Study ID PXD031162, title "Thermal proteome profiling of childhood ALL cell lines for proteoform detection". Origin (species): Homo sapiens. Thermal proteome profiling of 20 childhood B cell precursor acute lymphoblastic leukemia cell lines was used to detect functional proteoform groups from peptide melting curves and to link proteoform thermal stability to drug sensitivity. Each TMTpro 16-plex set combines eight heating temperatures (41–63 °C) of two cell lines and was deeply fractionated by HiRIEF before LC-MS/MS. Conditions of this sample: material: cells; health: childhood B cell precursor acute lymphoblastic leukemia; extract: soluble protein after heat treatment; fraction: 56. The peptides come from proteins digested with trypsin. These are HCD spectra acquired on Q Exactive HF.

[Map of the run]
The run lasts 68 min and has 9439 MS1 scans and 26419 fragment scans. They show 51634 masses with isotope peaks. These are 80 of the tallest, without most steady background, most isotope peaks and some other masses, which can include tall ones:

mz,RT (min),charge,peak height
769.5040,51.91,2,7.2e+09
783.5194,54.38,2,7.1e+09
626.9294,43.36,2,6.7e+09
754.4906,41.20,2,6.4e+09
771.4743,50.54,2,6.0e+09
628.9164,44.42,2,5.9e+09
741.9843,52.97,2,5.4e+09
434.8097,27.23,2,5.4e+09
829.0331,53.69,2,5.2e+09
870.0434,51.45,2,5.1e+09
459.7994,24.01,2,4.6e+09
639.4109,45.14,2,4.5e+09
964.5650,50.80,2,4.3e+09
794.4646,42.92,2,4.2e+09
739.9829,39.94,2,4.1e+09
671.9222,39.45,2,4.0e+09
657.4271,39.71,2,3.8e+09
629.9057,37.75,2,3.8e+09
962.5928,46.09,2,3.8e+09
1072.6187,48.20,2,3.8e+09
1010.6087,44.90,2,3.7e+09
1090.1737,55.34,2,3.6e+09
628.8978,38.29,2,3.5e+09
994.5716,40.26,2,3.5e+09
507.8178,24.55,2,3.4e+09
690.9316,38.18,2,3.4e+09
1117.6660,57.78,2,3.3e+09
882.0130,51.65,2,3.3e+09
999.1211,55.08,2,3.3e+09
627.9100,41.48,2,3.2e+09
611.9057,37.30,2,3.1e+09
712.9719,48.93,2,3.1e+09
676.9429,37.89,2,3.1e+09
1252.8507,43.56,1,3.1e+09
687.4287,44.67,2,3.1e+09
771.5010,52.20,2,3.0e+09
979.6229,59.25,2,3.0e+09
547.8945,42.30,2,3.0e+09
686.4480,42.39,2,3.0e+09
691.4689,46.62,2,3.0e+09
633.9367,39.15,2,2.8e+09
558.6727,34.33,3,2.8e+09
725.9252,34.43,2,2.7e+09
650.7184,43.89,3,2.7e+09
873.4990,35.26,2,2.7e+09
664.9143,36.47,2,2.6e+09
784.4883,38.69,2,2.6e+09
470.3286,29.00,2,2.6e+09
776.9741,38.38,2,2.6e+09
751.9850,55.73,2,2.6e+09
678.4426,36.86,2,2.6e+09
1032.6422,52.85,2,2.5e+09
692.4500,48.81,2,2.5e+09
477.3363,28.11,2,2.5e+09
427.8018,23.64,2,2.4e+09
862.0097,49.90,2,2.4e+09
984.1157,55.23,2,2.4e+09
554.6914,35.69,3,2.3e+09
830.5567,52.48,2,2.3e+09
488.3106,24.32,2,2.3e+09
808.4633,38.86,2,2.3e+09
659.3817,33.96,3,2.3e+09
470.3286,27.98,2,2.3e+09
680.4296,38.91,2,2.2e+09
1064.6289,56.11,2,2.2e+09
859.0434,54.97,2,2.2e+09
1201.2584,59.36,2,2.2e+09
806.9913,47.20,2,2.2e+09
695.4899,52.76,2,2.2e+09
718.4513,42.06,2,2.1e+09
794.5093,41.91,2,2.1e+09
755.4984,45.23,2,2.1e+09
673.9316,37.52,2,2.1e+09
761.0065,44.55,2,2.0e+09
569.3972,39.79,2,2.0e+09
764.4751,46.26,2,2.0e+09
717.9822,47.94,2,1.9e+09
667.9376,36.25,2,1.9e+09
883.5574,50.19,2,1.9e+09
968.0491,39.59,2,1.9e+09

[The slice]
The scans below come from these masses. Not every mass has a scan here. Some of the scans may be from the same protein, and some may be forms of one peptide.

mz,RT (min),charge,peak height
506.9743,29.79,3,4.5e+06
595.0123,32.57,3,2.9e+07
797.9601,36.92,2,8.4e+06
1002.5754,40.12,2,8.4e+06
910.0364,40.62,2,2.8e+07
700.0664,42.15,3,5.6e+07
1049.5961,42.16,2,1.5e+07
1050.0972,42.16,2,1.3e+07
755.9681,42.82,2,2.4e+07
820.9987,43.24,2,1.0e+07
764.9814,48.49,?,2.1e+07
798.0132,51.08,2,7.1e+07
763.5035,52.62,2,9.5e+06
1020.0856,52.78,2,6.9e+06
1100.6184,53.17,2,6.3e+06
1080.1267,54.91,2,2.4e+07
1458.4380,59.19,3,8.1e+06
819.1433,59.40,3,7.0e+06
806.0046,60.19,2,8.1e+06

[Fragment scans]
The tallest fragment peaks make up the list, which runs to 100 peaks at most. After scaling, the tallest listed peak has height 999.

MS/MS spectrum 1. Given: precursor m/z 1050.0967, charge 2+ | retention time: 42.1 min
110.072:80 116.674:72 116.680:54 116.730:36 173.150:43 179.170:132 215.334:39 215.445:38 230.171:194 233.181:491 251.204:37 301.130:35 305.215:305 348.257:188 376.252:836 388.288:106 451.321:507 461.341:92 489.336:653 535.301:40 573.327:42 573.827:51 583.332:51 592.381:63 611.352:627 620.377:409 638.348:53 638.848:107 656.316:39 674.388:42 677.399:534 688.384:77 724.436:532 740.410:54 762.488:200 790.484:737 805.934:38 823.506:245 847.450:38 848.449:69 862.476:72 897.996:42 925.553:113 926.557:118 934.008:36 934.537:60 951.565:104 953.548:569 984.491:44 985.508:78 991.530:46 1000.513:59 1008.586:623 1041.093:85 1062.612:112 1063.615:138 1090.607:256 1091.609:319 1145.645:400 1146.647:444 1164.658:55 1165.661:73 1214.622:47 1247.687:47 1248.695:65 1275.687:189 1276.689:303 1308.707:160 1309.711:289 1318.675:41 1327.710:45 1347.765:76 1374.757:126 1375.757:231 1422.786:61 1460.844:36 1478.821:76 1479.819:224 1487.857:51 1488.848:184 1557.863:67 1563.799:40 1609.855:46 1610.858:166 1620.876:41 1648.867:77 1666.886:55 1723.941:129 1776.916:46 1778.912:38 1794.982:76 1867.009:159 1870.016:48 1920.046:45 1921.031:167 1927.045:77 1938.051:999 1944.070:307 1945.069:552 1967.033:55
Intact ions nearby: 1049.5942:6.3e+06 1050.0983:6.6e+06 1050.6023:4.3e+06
Peak assignments:
ion	m/z
immonium H	110.072
int(YH)	301.130
tag ion	305.215
a1	348.257
b1	376.252
y1	451.321
a2	461.341
b2	489.336
y7++	573.327
y7++ M+1	573.827
a3	592.381
y2	611.352
b3	620.377
b9++	638.348
b9++ M+1	638.848
b4	677.399
y3	724.436
a5	762.488
b5	790.484
y4	823.506
a6	925.553
a6 M+1	926.557
y5-NH3	934.537
y5	951.565
b6	953.548
y6	1008.586
a7	1062.612
a7 M+1	1063.615
b7	1090.607
b7 M+1	1091.609
y7	1145.645
y7 M+1	1146.647
a9	1247.687
a9 M+1	1248.695
b9	1275.687
b9 M+1	1276.689
y8	1308.707
y8 M+1	1309.711
b10	1374.757
b10 M+1	1375.757
y10	1478.821
y10 M+1	1479.819
y11	1609.855
y11 M+1	1610.858
Ranking:
1. (+304.21)-ALMGLYHGQVLC(+57.02)K(+304.21) at M+1 [firm, 99%]

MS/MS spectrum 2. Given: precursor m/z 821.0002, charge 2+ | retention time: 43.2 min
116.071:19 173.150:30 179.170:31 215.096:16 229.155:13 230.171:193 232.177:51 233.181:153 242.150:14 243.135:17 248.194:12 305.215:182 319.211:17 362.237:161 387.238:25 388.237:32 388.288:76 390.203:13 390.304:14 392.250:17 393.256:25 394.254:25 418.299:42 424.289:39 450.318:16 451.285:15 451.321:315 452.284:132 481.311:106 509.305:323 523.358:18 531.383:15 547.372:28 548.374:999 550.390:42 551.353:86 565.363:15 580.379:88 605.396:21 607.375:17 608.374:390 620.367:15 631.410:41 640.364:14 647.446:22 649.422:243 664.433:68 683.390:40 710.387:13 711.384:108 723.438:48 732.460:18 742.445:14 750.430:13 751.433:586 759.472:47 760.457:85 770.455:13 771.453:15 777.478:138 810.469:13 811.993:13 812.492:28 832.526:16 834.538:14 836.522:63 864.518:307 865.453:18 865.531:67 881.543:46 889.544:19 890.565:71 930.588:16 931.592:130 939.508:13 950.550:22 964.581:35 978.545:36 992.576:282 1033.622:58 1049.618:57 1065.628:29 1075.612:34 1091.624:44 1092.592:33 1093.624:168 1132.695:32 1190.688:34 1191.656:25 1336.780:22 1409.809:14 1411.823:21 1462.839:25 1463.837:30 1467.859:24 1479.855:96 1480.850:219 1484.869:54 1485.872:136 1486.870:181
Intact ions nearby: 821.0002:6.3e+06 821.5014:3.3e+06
Peak assignments:
ion	m/z
int(IQ)	242.150
int(VE(+14.02))	243.135
tag ion	305.215
b1	362.237
int(FVE(+14.02))	390.203
y1	451.321
a2	481.311
b2	509.305
y2	548.374
a3	580.379
b3	608.374
y3-H2O	631.410
y3	649.422
a4	723.438
b4	751.433
y4-H2O	759.472
y4-NH3	760.457
y4	777.478
prec-H2O++	811.993
prec-NH3++	812.492
a5	836.522
b5	864.518
y5	890.565
a6	964.581
b6	992.576
y6	1033.622
a7	1065.628
b7-H2O	1075.612
b7	1093.624
y7	1132.695
b8	1190.688
Ranking:
1. (+304.21)-GFVE(+14.02)IQTPK(+304.21) [good, 90%]

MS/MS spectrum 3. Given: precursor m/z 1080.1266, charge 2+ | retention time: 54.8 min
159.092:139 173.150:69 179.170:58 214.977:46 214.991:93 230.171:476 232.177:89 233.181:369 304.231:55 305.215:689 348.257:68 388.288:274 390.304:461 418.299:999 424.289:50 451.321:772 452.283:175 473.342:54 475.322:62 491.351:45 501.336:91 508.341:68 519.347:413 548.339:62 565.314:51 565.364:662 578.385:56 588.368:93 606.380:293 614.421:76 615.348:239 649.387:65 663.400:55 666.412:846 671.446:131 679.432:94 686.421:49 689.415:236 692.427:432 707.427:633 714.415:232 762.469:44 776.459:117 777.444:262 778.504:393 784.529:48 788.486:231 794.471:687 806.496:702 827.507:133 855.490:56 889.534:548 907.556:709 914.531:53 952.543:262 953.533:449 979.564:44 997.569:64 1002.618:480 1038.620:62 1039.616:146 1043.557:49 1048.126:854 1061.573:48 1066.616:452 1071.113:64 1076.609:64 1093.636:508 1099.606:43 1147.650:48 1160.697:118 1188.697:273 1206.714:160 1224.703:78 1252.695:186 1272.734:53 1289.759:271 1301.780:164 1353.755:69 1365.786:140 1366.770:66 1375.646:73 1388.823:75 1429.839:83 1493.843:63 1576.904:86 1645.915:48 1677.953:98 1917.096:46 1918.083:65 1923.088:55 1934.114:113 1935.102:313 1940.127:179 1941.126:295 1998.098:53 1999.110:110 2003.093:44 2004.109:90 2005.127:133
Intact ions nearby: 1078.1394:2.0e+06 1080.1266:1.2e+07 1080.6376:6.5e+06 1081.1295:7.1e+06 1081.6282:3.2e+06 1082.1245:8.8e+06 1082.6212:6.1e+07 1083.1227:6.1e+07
Peak assignments:
ion	m/z
immonium W	159.092
tag ion	305.215
a1	390.304
b1	418.299
y1	451.321
a2	491.351
b2-H2O	501.336
b2	519.347
y2-NH3	548.339
y2	565.364
a3	578.385
b3-H2O	588.368
b3	606.380
y3-NH3	649.387
y3	666.412
a4	679.432
b4-H2O	689.415
b4	707.427
y4-H2O	776.459
y10++	777.444
a5	778.504
b5-H2O	788.486
y4	794.471
b5	806.496
b6-CH4SO	889.534
y5	907.556
b6	953.533
b7-CH4SO	1002.618
a7	1038.620
prec-CH4SO++	1048.126
b7	1066.616
prec-H2O++	1071.113
y6-NH3	1076.609
y6	1093.636
b8-CH4SO	1188.697
y7	1206.714
a8	1224.703
b8	1252.695
y8-CH4SO	1289.759
b9-CH4SO	1301.780
y8	1353.755
b9	1365.786
y9-CH4SO	1388.823
b10-CH4SO	1429.839
b10	1493.843
y11-CH4SO	1576.904
y12-CH4SO	1677.953
Ranking:
1. (+304.21)-LTSTVM(+15.99)LWLQTNK(+304.21) [firm, 99%]

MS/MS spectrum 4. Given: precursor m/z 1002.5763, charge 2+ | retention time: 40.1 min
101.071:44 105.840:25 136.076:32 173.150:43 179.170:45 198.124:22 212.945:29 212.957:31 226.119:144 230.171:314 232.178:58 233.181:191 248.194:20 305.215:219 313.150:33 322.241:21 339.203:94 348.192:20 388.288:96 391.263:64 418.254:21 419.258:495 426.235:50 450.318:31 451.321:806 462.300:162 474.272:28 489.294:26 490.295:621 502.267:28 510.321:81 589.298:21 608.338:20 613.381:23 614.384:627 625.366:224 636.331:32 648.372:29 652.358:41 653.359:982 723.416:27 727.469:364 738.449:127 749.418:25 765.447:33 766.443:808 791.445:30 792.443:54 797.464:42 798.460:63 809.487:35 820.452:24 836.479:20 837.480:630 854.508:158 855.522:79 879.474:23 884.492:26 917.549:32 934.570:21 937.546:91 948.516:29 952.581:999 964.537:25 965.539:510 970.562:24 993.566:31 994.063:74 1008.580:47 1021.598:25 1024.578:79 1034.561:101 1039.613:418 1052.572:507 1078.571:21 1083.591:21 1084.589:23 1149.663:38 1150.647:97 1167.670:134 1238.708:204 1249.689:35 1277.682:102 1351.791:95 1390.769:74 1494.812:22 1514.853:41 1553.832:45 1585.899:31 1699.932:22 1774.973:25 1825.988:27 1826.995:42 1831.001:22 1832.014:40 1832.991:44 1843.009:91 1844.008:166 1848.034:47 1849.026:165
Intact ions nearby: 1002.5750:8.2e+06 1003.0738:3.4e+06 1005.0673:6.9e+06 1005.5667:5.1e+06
Peak assignments:
ion	m/z
immonium Q	101.071
immonium Y	136.076
int(PQ-CO)	198.124
int(PQ)	226.119
tag ion	305.215
int(QSP)	313.150
int(PQL)	339.203
int(AYL)	348.192
a1	391.263
b1	419.258
int(SPQL)	426.235
y1	451.321
a2	462.300
b2	490.295
int(PQLY)	502.267
y2	614.384
a3	625.366
b3-NH3	636.331
b3	653.359
y3	727.469
a4	738.449
b4-NH3	749.418
b4	766.443
a5	809.487
b5-NH3	820.452
b5	837.480
y4	855.522
a6	937.546
b6-NH3	948.516
y5	952.581
b6	965.539
prec-H2O++	993.566
prec-NH3++	994.063
y6-H2O	1021.598
a7	1024.578
b7-H2O	1034.561
y6	1039.613
b7	1052.572
y7-H2O	1149.663
y7-NH3	1150.647
y7	1167.670
y8	1238.708
a9	1249.689
b9	1277.682
y9	1351.791
b10	1390.769
y10	1514.853
b11	1553.832
y11	1585.899
Ranking:
1. (+304.21)-NAYLAQSPQLYK(+304.21) [firm, 99%]

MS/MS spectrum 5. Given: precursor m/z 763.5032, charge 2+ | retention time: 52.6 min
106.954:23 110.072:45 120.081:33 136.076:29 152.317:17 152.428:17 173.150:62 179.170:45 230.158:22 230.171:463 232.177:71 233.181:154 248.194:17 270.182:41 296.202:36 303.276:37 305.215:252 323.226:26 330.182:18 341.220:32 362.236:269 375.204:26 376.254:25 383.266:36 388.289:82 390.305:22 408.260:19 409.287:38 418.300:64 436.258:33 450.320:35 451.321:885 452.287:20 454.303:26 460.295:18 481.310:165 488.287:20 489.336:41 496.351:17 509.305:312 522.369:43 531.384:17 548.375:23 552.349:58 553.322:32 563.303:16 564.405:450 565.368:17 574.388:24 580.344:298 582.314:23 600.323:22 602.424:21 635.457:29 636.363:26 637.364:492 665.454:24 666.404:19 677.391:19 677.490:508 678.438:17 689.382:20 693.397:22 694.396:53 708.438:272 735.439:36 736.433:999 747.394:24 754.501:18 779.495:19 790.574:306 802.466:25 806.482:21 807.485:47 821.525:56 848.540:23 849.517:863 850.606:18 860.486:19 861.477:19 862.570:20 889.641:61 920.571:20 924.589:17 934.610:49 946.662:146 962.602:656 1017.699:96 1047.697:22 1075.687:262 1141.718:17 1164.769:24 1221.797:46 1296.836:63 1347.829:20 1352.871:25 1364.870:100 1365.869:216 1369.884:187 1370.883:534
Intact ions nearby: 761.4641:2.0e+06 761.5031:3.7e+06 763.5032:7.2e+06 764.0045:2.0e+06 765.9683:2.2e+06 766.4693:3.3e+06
Peak assignments:
ion	m/z
immonium F	120.081
int(GVI)	270.182
tag ion	305.215
int(AGVI)	341.220
b1	362.236
int(FAGV)	375.204
int(GVIL)	383.266
y1	451.321
a2	481.310
b2	509.305
a3	552.349
y2	564.405
b3	580.344
b4	637.364
y3	677.490
a5	708.438
b5	736.433
prec-H2O++	754.501
y4	790.574
a6	821.525
b6	849.517
y5	889.641
a7	934.610
y6	946.662
b7	962.602
y7	1017.699
a8	1047.697
b8	1075.687
y8	1164.769
Ranking:
1. (+304.21)-GFAGVILIK(+304.21) [firm, 99%]

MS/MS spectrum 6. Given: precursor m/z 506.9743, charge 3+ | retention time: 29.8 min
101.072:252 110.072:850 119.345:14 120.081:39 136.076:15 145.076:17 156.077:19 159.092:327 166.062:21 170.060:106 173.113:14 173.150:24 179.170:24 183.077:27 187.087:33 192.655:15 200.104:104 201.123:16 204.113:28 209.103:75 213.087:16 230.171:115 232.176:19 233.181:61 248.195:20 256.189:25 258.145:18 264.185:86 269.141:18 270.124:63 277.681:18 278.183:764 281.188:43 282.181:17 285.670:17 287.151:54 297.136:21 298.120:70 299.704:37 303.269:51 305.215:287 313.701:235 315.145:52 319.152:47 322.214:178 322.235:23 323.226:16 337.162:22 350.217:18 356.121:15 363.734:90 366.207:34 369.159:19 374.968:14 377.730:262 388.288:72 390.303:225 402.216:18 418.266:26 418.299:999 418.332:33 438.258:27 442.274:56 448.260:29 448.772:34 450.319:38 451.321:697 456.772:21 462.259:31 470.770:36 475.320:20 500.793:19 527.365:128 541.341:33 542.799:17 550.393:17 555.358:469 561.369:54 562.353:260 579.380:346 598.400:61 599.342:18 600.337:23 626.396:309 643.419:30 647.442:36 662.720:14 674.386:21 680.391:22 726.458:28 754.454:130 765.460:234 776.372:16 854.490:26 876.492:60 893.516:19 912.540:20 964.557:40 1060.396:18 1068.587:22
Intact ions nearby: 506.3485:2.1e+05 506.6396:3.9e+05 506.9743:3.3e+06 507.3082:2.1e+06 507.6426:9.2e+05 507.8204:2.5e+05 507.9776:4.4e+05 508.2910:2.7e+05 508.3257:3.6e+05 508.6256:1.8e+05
Peak assignments:
ion	m/z
immonium Q	101.072
immonium H	110.072
immonium W	159.092
int(AQ)	200.104
int(HA)	209.103
b2++	278.183
int(QW-CO)	287.151
tag ion	305.215
b3++	313.701
int(QW)	315.145
int(HAQ)	337.162
b4++	377.730
a1	390.303
b1	418.299
y1	451.321
b5-NH3++	462.259
b5++	470.770
a2	527.365
y6-NH3++	542.799
b2	555.358
y2-H2O	561.369
y2-NH3	562.353
y2	579.380
a3	598.400
b3	626.396
a4	726.458
b4	754.454
y3	765.460
y4-NH3	876.492
y4	893.516
y5	964.557
b6	1068.587
Ranking:
1. (+304.21)-IHAQWQK(+304.21) [firm, 99%]

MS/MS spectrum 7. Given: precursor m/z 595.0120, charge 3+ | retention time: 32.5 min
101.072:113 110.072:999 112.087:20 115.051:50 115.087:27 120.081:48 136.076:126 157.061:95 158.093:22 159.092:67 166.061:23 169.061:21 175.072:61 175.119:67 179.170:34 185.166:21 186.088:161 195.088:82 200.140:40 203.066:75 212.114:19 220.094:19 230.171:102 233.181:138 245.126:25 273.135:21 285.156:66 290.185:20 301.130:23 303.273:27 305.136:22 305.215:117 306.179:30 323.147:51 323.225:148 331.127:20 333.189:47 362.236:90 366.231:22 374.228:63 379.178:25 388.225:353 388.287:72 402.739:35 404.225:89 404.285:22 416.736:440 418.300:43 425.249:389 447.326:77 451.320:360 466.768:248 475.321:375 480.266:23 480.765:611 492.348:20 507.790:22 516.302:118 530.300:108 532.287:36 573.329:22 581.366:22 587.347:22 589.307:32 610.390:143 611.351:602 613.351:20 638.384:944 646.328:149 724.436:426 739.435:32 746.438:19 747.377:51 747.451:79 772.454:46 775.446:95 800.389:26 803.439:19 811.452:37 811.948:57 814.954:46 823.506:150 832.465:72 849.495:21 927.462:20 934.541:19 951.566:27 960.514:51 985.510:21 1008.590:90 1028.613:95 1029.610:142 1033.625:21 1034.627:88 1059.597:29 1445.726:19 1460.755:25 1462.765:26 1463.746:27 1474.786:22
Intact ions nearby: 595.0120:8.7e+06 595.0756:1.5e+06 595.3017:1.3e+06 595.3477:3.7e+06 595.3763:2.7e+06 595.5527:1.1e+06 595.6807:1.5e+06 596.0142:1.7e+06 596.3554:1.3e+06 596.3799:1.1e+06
Peak assignments:
ion	m/z
immonium Q	101.072
immonium H	110.072
immonium Y	136.076
int(GQ-CO)	158.093
int(GQ)	186.088
int(HG)	195.088
int(YH-CO)	273.135
int(GQV)	285.156
int(YH)	301.130
tag ion	305.215
y2++	306.179
int(HGQ)	323.147
b1	362.236
b4++	388.225
b5++	416.736
a2	447.326
y1	451.320
b2	475.321
b6++	480.765
b7++	530.300
y7++	573.329
a3	610.390
y2	611.351
b3	638.384
y3	724.436
a4	747.451
b4	775.446
y4	823.506
b5	832.465
y5-NH3	934.541
y5	951.566
y6	1008.590
b7	1059.597
Ranking:
1. (+304.21)-GLYHGQVLC(+57.02)K(+304.21) [firm, 99%]

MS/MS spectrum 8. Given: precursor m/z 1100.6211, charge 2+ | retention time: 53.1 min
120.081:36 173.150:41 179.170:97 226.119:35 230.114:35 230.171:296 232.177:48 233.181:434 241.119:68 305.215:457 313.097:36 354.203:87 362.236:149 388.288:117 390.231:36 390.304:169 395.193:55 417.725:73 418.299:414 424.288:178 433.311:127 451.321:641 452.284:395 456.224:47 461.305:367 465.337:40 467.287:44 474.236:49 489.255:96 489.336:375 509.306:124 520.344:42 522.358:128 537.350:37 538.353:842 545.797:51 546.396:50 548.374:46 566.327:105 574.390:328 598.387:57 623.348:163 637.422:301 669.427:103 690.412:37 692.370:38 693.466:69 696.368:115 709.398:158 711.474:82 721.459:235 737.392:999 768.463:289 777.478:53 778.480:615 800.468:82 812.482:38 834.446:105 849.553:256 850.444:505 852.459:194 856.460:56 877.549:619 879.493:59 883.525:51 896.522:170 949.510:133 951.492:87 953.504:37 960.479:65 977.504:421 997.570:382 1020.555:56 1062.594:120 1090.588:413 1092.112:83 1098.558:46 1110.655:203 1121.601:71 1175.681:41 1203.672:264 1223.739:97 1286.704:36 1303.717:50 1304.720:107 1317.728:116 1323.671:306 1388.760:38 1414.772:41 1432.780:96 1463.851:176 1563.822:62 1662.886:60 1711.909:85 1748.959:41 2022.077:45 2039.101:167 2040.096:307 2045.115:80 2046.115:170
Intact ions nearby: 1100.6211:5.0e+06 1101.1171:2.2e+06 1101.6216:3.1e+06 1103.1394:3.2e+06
Peak assignments:
ion	m/z
immonium F	120.081
int(TQ)	230.114
int(PE(+14.02))	241.119
tag ion	305.215
int(PE(+14.02)L)	354.203
a1	424.288
y1-H2O	433.311
y1	451.321
b1	452.284
int(PE(+14.02)LL)	467.287
int(LTQM)	474.236
b2	509.306
y2-H2O	520.344
y2	538.353
b3	566.327
b4	623.348
y3	637.422
a5	709.398
b5	737.392
y4	768.463
b6	834.446
y5-NH3	879.493
y5	896.522
a7	949.510
b7-NH3	960.479
b7	977.504
y6	997.570
a8	1062.594
b8	1090.588
prec-NH3++	1092.112
y7	1110.655
a9	1175.681
b9	1203.672
y8	1223.739
b10-H2O	1286.704
b10	1304.720
b11-H2O	1414.772
b11	1432.780
y10	1463.851
b12	1563.822
b13	1662.886
y14	1748.959
Ranking:
1. (+304.21)-FGGGNPE(+14.02)LLTQMVSK(+304.21) [good, 90%]

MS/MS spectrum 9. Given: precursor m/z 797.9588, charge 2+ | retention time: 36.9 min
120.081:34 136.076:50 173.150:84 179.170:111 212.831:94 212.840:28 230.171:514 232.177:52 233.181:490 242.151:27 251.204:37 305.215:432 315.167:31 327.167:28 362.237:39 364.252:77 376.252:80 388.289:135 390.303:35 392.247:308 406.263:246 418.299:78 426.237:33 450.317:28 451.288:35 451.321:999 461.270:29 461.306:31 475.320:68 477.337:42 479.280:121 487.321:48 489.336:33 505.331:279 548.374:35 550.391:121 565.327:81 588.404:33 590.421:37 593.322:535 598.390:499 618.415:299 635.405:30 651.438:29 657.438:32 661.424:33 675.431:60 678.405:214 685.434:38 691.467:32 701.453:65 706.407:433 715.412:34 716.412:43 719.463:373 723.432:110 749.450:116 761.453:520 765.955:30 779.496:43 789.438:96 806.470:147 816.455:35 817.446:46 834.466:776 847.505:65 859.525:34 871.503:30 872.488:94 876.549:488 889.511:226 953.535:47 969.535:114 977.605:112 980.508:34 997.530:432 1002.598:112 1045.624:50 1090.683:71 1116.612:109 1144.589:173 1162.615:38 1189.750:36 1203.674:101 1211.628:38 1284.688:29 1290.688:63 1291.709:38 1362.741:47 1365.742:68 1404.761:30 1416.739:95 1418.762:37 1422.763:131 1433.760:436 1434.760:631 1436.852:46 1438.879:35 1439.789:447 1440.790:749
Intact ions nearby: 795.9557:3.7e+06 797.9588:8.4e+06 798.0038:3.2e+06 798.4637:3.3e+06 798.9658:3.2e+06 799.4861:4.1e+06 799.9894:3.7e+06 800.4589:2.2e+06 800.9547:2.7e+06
Peak assignments:
ion	m/z
immonium F	120.081
immonium Y	136.076
tag ion	305.215
int(SNL)	315.167
a1	364.252
b1	392.247
a2	451.288
y1	451.321
b2-H2O	461.270
b2	479.280
a3	565.327
b3	593.322
y2	598.390
b4	706.407
y3	761.453
a5	806.470
b5-H2O	816.455
b5-NH3	817.446
b5	834.466
y4-H2O	871.503
y4-NH3	872.488
y4	889.511
a6	969.535
b6-NH3	980.508
b6	997.530
y5	1002.598
b7	1144.589
y7	1203.674
Ranking:
1. (+304.21)-SSNLQYFK(+304.21) [firm, 99%]

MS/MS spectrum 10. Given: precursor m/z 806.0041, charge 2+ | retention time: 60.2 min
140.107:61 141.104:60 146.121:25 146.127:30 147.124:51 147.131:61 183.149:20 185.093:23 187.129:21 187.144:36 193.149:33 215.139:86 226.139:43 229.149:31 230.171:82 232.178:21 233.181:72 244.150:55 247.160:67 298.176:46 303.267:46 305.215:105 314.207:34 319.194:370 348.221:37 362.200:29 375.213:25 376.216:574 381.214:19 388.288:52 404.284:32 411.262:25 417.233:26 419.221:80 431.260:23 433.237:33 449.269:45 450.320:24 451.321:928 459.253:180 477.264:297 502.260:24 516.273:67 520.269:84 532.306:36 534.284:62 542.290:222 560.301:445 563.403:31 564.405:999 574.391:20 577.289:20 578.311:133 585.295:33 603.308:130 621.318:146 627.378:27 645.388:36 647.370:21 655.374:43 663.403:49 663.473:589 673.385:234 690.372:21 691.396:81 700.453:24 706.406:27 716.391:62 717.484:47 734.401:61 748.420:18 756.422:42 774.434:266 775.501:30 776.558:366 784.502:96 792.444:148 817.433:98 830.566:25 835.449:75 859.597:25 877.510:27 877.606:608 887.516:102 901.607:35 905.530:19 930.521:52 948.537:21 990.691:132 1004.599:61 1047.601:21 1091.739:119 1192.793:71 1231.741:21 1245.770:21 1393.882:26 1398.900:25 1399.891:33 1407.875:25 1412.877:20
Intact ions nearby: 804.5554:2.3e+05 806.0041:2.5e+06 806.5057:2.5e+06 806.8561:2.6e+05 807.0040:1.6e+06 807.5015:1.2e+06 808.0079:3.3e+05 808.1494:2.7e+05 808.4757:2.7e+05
Peak assignments: none
Ranking: none found

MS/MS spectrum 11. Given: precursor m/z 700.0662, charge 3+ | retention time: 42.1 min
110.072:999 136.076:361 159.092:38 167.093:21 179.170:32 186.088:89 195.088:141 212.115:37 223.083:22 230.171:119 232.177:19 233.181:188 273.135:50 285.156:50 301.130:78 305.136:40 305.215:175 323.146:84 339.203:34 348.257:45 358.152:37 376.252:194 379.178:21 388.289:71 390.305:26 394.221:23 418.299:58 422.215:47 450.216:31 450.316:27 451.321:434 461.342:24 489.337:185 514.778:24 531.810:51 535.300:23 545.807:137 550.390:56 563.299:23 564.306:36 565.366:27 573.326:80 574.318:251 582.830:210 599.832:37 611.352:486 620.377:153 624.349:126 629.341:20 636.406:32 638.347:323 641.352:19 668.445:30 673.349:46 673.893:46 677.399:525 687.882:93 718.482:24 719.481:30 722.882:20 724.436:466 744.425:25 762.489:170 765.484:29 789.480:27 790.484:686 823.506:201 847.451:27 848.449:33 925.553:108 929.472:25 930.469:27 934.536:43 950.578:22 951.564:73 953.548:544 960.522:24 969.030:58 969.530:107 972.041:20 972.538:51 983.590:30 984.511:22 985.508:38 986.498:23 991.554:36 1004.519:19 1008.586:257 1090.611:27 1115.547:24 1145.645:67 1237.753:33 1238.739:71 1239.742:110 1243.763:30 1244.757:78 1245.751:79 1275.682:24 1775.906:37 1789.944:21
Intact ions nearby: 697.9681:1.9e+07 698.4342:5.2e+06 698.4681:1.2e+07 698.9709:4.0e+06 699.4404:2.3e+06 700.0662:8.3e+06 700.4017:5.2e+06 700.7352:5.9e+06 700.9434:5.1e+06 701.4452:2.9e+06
Relative to scan 7, this peptide measures about 315.16 Da heavier. Shared peaks include that scan's y1, y2, y3, y4, y5, y6 and y7++. Moved by the same mass, divided by the ion's charge: scan 7's b1 to 677.399 (b4 here), b2 to 790.484 (b5 here), b3 to 953.548 (b6 here), b4 to 1090.611 (b7 here), b4++ to 545.807 (b7++ here).
Peak assignments:
ion	m/z
immonium H	110.072
immonium Y	136.076
int(HG-CO)	167.093
int(GQ)	186.088
int(HG)	195.088
int(YH-CO)	273.135
int(GQV)	285.156
int(YH)	301.130
tag ion	305.215
int(HGQ)	323.146
a1	348.257
int(YHG)	358.152
b1	376.252
int(HGQV)	422.215
y1	451.321
a2	461.342
b2	489.337
b7++	545.807
y7++	573.326
b8++	574.318
y2	611.352
b3	620.377
b9-H2O++	629.341
b9++	638.347
b4	677.399
b10++	687.882
y3	724.436
b11++	744.425
a5	762.489
b5	790.484
y4	823.506
a6	925.553
y5-NH3	934.536
y5	951.564
b6	953.548
y6-NH3	991.554
y6	1008.586
b7	1090.611
y7	1145.645
b9	1275.682
Ranking:
1. (+304.21)-ALMGLYHGQVLC(+57.02)K(+304.21) [firm, 99%]

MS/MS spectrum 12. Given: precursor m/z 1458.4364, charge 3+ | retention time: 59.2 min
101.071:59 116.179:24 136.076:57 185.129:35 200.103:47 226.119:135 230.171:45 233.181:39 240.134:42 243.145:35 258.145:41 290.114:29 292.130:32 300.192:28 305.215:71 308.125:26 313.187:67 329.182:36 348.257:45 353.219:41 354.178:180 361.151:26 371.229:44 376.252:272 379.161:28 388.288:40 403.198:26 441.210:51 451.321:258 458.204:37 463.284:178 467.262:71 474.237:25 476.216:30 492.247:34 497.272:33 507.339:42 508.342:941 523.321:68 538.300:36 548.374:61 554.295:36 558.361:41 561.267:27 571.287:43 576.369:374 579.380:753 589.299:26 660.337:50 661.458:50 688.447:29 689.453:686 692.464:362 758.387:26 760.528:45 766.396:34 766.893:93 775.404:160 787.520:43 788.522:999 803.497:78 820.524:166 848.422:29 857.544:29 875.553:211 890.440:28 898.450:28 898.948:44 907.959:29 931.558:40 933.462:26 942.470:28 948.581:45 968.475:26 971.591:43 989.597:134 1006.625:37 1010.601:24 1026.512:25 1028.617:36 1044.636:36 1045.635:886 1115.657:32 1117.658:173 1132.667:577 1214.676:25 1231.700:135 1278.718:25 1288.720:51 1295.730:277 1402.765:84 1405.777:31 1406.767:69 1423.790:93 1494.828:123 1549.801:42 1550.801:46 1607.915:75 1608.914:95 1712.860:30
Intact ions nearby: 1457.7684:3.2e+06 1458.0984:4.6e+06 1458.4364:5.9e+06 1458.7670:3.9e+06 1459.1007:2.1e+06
Peak assignments:
ion	m/z
immonium Q	101.071
immonium Y	136.076
int(LA)	185.129
int(AQ)	200.103
int(PQ)	226.119
int(GSL-H2O)	240.134
int(GSL)	258.145
int(YGS-H2O)	290.114
int(QY)	292.130
int(LVS)	300.192
tag ion	305.215
int(YGS)	308.125
int(LAQ)	313.187
int(GSLA)	329.182
a1	348.257
int(PQQ)	354.178
int(QYS-H2O)	361.151
int(LASV)	371.229
b1	376.252
int(QYS)	379.161
int(SPQQ)	441.210
y1	451.321
b2	463.284
int(PQQL)	467.262
int(QYSP)	476.216
y2	508.342
y7++	523.321
int(PQQLA)	538.300
a3	548.374
b3-H2O	558.361
b3	576.369
y3	579.380
a4	661.458
b4	689.453
y4	692.464
a5	760.528
b5	788.522
y5-NH3	803.497
y5	820.524
b6-H2O	857.544
b6	875.553
y6-NH3	931.558
y6	948.581
b7-H2O	971.591
b7	989.597
y7-NH3	1028.617
y7	1045.635
b8	1117.658
y8	1132.667
b9-NH3	1214.676
b9	1231.700
b10	1288.720
y9	1295.730
b11	1402.765
y10-H2O	1405.777
y10-NH3	1406.767
y10	1423.790
y11	1494.828
b12	1549.801
b12 M+1	1550.801
y12	1607.915
y12 M+1	1608.914
b13	1712.860
Ranking:
1. (+304.21)-ASLLVSNQNGNM(+15.99)YTSSVYGSLASVLAQYSPQQLAGK(+304.21) at M+2 [firm, 99%]

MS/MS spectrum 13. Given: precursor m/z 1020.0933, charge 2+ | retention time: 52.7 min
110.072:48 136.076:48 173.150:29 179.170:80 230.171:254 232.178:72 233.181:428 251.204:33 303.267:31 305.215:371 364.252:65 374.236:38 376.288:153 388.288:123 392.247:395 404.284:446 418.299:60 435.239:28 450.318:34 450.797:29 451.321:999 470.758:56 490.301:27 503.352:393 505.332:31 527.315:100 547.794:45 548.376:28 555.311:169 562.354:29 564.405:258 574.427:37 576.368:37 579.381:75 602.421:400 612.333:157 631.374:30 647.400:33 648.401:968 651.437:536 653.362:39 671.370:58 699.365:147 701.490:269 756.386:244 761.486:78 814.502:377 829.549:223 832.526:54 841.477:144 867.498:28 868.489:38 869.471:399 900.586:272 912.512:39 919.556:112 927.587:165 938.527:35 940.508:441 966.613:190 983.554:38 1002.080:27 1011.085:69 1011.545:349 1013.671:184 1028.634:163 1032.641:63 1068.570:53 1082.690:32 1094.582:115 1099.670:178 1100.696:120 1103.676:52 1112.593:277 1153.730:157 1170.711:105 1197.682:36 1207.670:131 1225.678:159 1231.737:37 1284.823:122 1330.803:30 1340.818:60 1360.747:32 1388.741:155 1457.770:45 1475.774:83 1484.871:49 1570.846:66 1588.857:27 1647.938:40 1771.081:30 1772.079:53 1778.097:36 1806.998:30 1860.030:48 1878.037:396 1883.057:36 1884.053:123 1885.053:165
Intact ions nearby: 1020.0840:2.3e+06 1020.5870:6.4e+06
Peak assignments:
ion	m/z
immonium Y	136.076
tag ion	305.215
a1	364.252
b1	392.247
y1	451.321
a2	527.315
b2	555.311
y2	564.405
b3	612.333
y3	651.437
a4	671.370
b4	699.365
b5	756.386
y4	814.502
a6	841.477
b6	869.471
a7	912.512
y5	927.587
b7	940.508
a8	983.554
prec-H2O++	1011.085
b8	1011.545
y6	1028.634
b9-H2O	1094.582
y7	1099.670
b9	1112.593
y8	1170.711
a10	1197.682
b10-H2O	1207.670
b10	1225.678
y10	1340.818
a11	1360.747
b11	1388.741
b12-H2O	1457.770
b12	1475.774
y12	1484.871
b13-H2O	1570.846
b13	1588.857
y13	1647.938
Ranking:
1. (+304.21)-SYGSGLAATLYSLK(+304.21) [firm, 99%]

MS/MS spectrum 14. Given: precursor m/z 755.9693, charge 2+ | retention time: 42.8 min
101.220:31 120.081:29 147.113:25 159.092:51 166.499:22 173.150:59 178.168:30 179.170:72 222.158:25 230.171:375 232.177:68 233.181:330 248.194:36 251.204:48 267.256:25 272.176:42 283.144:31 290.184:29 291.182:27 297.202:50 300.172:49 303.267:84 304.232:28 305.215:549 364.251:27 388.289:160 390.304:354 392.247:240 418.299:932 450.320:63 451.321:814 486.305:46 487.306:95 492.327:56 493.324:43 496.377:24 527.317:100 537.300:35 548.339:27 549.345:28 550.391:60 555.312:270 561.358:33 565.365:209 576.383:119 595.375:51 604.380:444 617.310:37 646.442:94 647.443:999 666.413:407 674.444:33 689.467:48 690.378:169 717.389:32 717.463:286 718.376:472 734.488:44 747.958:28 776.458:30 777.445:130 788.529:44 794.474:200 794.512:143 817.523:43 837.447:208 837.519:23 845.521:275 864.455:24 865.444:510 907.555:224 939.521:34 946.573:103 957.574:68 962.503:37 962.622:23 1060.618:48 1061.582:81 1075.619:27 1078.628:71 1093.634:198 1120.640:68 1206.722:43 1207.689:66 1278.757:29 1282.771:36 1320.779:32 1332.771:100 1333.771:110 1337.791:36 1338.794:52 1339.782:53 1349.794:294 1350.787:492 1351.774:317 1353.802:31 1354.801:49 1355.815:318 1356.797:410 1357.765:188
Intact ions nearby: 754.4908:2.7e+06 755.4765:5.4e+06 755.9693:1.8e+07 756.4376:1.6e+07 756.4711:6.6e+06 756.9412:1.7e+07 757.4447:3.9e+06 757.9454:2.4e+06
Compared with scan 3, this peptide measures about 648.31 Da lighter. Recurring here: scan 3's b1, y1, y2, y3, y4, y5 and y6. Moved by the same mass: that scan's b8 to 604.380 (b2 here), b9 to 717.463 (b3 here), b10 to 845.521 (b4 here).
Peak assignments:
ion	m/z
immonium W	159.092
tag ion	305.215
a1	390.304
b1	418.299
y1	451.321
y2-NH3	548.339
y2	565.365
a2	576.383
b2	604.380
y3	666.413
a3	689.467
b3	717.463
y4-H2O	776.458
y4-NH3	777.445
y4	794.474
a4	817.523
b4	845.521
y5	907.555
b5	946.573
b6	1060.618
y6-H2O	1075.619
y6	1093.634
Ranking:
1. (+304.21)-LWLQTNK(+304.21) [firm, 99%]

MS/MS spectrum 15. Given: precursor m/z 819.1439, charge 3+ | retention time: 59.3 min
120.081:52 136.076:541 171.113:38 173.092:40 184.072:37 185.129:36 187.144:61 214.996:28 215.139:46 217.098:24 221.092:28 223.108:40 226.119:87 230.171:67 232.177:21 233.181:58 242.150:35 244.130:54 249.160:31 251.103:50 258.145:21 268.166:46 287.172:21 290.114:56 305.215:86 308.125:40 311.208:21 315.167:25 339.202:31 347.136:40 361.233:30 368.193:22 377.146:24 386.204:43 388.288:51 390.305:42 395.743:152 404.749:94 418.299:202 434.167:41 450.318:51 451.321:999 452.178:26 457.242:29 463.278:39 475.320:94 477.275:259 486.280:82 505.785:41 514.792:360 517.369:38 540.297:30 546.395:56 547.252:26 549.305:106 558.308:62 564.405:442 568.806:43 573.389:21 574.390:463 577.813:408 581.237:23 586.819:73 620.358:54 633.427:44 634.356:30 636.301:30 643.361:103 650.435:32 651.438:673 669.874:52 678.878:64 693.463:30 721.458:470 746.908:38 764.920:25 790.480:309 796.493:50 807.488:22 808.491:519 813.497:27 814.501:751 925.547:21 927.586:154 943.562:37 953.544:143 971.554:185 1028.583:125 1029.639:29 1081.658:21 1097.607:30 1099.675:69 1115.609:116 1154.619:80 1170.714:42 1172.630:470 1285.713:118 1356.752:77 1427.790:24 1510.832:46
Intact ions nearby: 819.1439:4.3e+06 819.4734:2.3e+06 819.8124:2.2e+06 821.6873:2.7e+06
Against scan 13, the neutral mass is about 416.24 Da heavier. The peaks in common include scan 13's y1, y2, y3, y4, y5, y7 and y8. Moved by the same mass: that scan's b1 to 808.491 (b5 here), b2 to 971.554 (b6 here), b3 to 1028.583 (b7 here), b4 to 1115.609 (b8 here), b5 to 1172.630 (b9 here).
Peak assignments:
ion	m/z
immonium F	120.081
immonium Y	136.076
int(GL)	171.113
int(AT)	173.092
int(LA)	185.129
int(TL-CO)	187.144
int(TL)	215.139
int(YG)	221.092
int(SY-CO)	223.108
int(AAT-H2O)	226.119
int(GLA)	242.150
int(AAT)	244.130
int(SY)	251.103
int(SGL)	258.145
int(SYG-H2O)	290.114
tag ion	305.215
int(SYG)	308.125
int(GSGL)	315.167
a1	390.305
b1	418.299
y1	451.321
b2	475.320
int(LYSL)	477.275
a3	546.395
y2	564.405
b3	574.390
y3-H2O	633.427
y3	651.438
a4	693.463
b4	721.458
b5-H2O	790.480
y4-H2O	796.493
b5	808.491
y4	814.501
y5	927.586
a6	943.562
b6-H2O	953.544
b6	971.554
b7	1028.583
y7-H2O	1081.658
b8-H2O	1097.607
y7	1099.675
b8	1115.609
b9-H2O	1154.619
y8	1170.714
b9	1172.630
b10	1285.713
b11	1356.752
b12	1427.790
b13-H2O	1510.832
Ranking:
1. (+304.21)-IGVFSYGSGLAATLYSLK(+304.21) [firm, 99%]

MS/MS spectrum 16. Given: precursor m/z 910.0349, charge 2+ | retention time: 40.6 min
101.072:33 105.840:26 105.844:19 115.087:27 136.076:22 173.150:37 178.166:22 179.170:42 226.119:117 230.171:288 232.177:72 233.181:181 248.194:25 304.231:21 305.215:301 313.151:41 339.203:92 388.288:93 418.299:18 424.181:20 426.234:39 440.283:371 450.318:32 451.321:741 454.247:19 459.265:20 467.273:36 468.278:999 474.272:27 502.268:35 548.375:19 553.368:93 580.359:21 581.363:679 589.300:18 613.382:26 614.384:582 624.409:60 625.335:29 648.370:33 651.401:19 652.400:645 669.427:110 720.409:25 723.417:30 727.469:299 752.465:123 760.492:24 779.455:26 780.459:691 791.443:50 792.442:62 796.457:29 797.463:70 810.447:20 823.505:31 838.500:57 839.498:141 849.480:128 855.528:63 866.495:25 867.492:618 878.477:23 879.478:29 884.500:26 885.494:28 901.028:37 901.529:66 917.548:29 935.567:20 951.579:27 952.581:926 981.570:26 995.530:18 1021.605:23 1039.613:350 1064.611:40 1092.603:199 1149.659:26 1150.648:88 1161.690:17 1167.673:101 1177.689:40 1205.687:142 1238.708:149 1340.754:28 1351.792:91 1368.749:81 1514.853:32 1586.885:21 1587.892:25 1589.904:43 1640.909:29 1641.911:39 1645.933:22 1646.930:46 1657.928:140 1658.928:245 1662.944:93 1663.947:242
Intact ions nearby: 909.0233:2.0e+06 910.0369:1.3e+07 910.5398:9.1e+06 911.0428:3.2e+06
Compared with scan 4, this peptide measures about 185.08 Da lighter. The peaks in common include scan 4's y2, y3, y4, y5, y6, y7, y8 and y9. Shifted by that mass: that scan's b3 to 468.278 (b1 here), b4 to 581.363 (b2 here), b5 to 652.400 (b3 here), b6 to 780.459 (b4 here), b7 to 867.492 (b5 here).
Peak assignments:
ion	m/z
immonium Q	101.072
immonium Y	136.076
int(PQ)	226.119
tag ion	305.215
int(QSP)	313.151
int(PQL)	339.203
int(SPQL)	426.234
a1	440.283
y1	451.321
b1	468.278
int(PQLY)	502.268
a2	553.368
b2	581.363
y2	614.384
a3	624.409
b3	652.400
y3	727.469
a4	752.465
b4	780.459
y4-NH3	838.500
a5	839.498
b5-H2O	849.480
y4	855.528
b5	867.492
prec-H2O++	901.028
prec-NH3++	901.529
y5	952.581
y6-H2O	1021.605
y6	1039.613
a7	1064.611
b7	1092.603
y7-H2O	1149.659
y7-NH3	1150.648
y7	1167.673
a8	1177.689
b8	1205.687
y8	1238.708
a9	1340.754
y9	1351.792
b9	1368.749
Ranking:
1. (+304.21)-YLAQSPQLYK(+304.21) [firm, 99%]

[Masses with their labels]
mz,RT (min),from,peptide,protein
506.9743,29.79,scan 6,(+304.21)-IHAQWQK(+304.21),HMGCS1
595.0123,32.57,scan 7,(+304.21)-GLYHGQVLC(+57.02)K(+304.21),HADHA
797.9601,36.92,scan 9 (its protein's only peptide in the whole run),(+304.21)-SSNLQYFK(+304.21),HIP1 (rests on one peptide)
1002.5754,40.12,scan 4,(+304.21)-NAYLAQSPQLYK(+304.21),DARS1
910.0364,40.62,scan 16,(+304.21)-YLAQSPQLYK(+304.21),DARS1
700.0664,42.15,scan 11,(+304.21)-ALMGLYHGQVLC(+57.02)K(+304.21),HADHA
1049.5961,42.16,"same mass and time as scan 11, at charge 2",(+304.21)-ALMGLYHGQVLC(+57.02)K(+304.21),HADHA
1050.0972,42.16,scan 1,(+304.21)-ALMGLYHGQVLC(+57.02)K(+304.21) at M+1,HADHA
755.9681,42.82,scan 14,(+304.21)-LWLQTNK(+304.21),CAPZB
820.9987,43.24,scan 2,(+304.21)-GFVE(+14.02)IQTPK(+304.21),DARS1
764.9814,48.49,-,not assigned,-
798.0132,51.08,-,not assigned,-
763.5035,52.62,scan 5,(+304.21)-GFAGVILIK(+304.21),CAPZB
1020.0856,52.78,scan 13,(+304.21)-SYGSGLAATLYSLK(+304.21),HMGCS1
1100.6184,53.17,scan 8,(+304.21)-FGGGNPE(+14.02)LLTQMVSK(+304.21),HADHA
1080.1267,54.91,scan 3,(+304.21)-LTSTVM(+15.99)LWLQTNK(+304.21),CAPZB
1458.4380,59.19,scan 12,(+304.21)-ASLLVSNQNGNM(+15.99)YTSSVYGSLASVLAQYSPQQLAGK(+304.21) at M+2,HMGCS1
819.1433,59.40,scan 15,(+304.21)-IGVFSYGSGLAATLYSLK(+304.21),HMGCS1
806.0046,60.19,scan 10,not assigned,-

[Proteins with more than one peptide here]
- Scans 1, 7, 8 and 11: 3 peptides of Trifunctional enzyme subunit alpha, mitochondrial (HADHA, P40939). These scans cover residues 338-350 and 611-625 of its 763 residues.
- Scans 2, 4 and 16: 3 peptides of Aspartate--tRNA ligase, cytoplasmic (DARS1, P14868). These scans cover residues 214-222 and 243-254 of its 501 residues.
- Scans 3, 5 and 14: 3 peptides of F-actin-capping protein subunit beta (CAPZB, P47756). These scans cover residues 127-135 and 169-181 of its 272 residues.
- Scans 6, 12, 13 and 15: 4 peptides of Hydroxymethylglutaryl-CoA synthase, cytoplasmic (HMGCS1, Q01581). These scans cover residues 240-246, 333-368 and 370-387 of its 520 residues.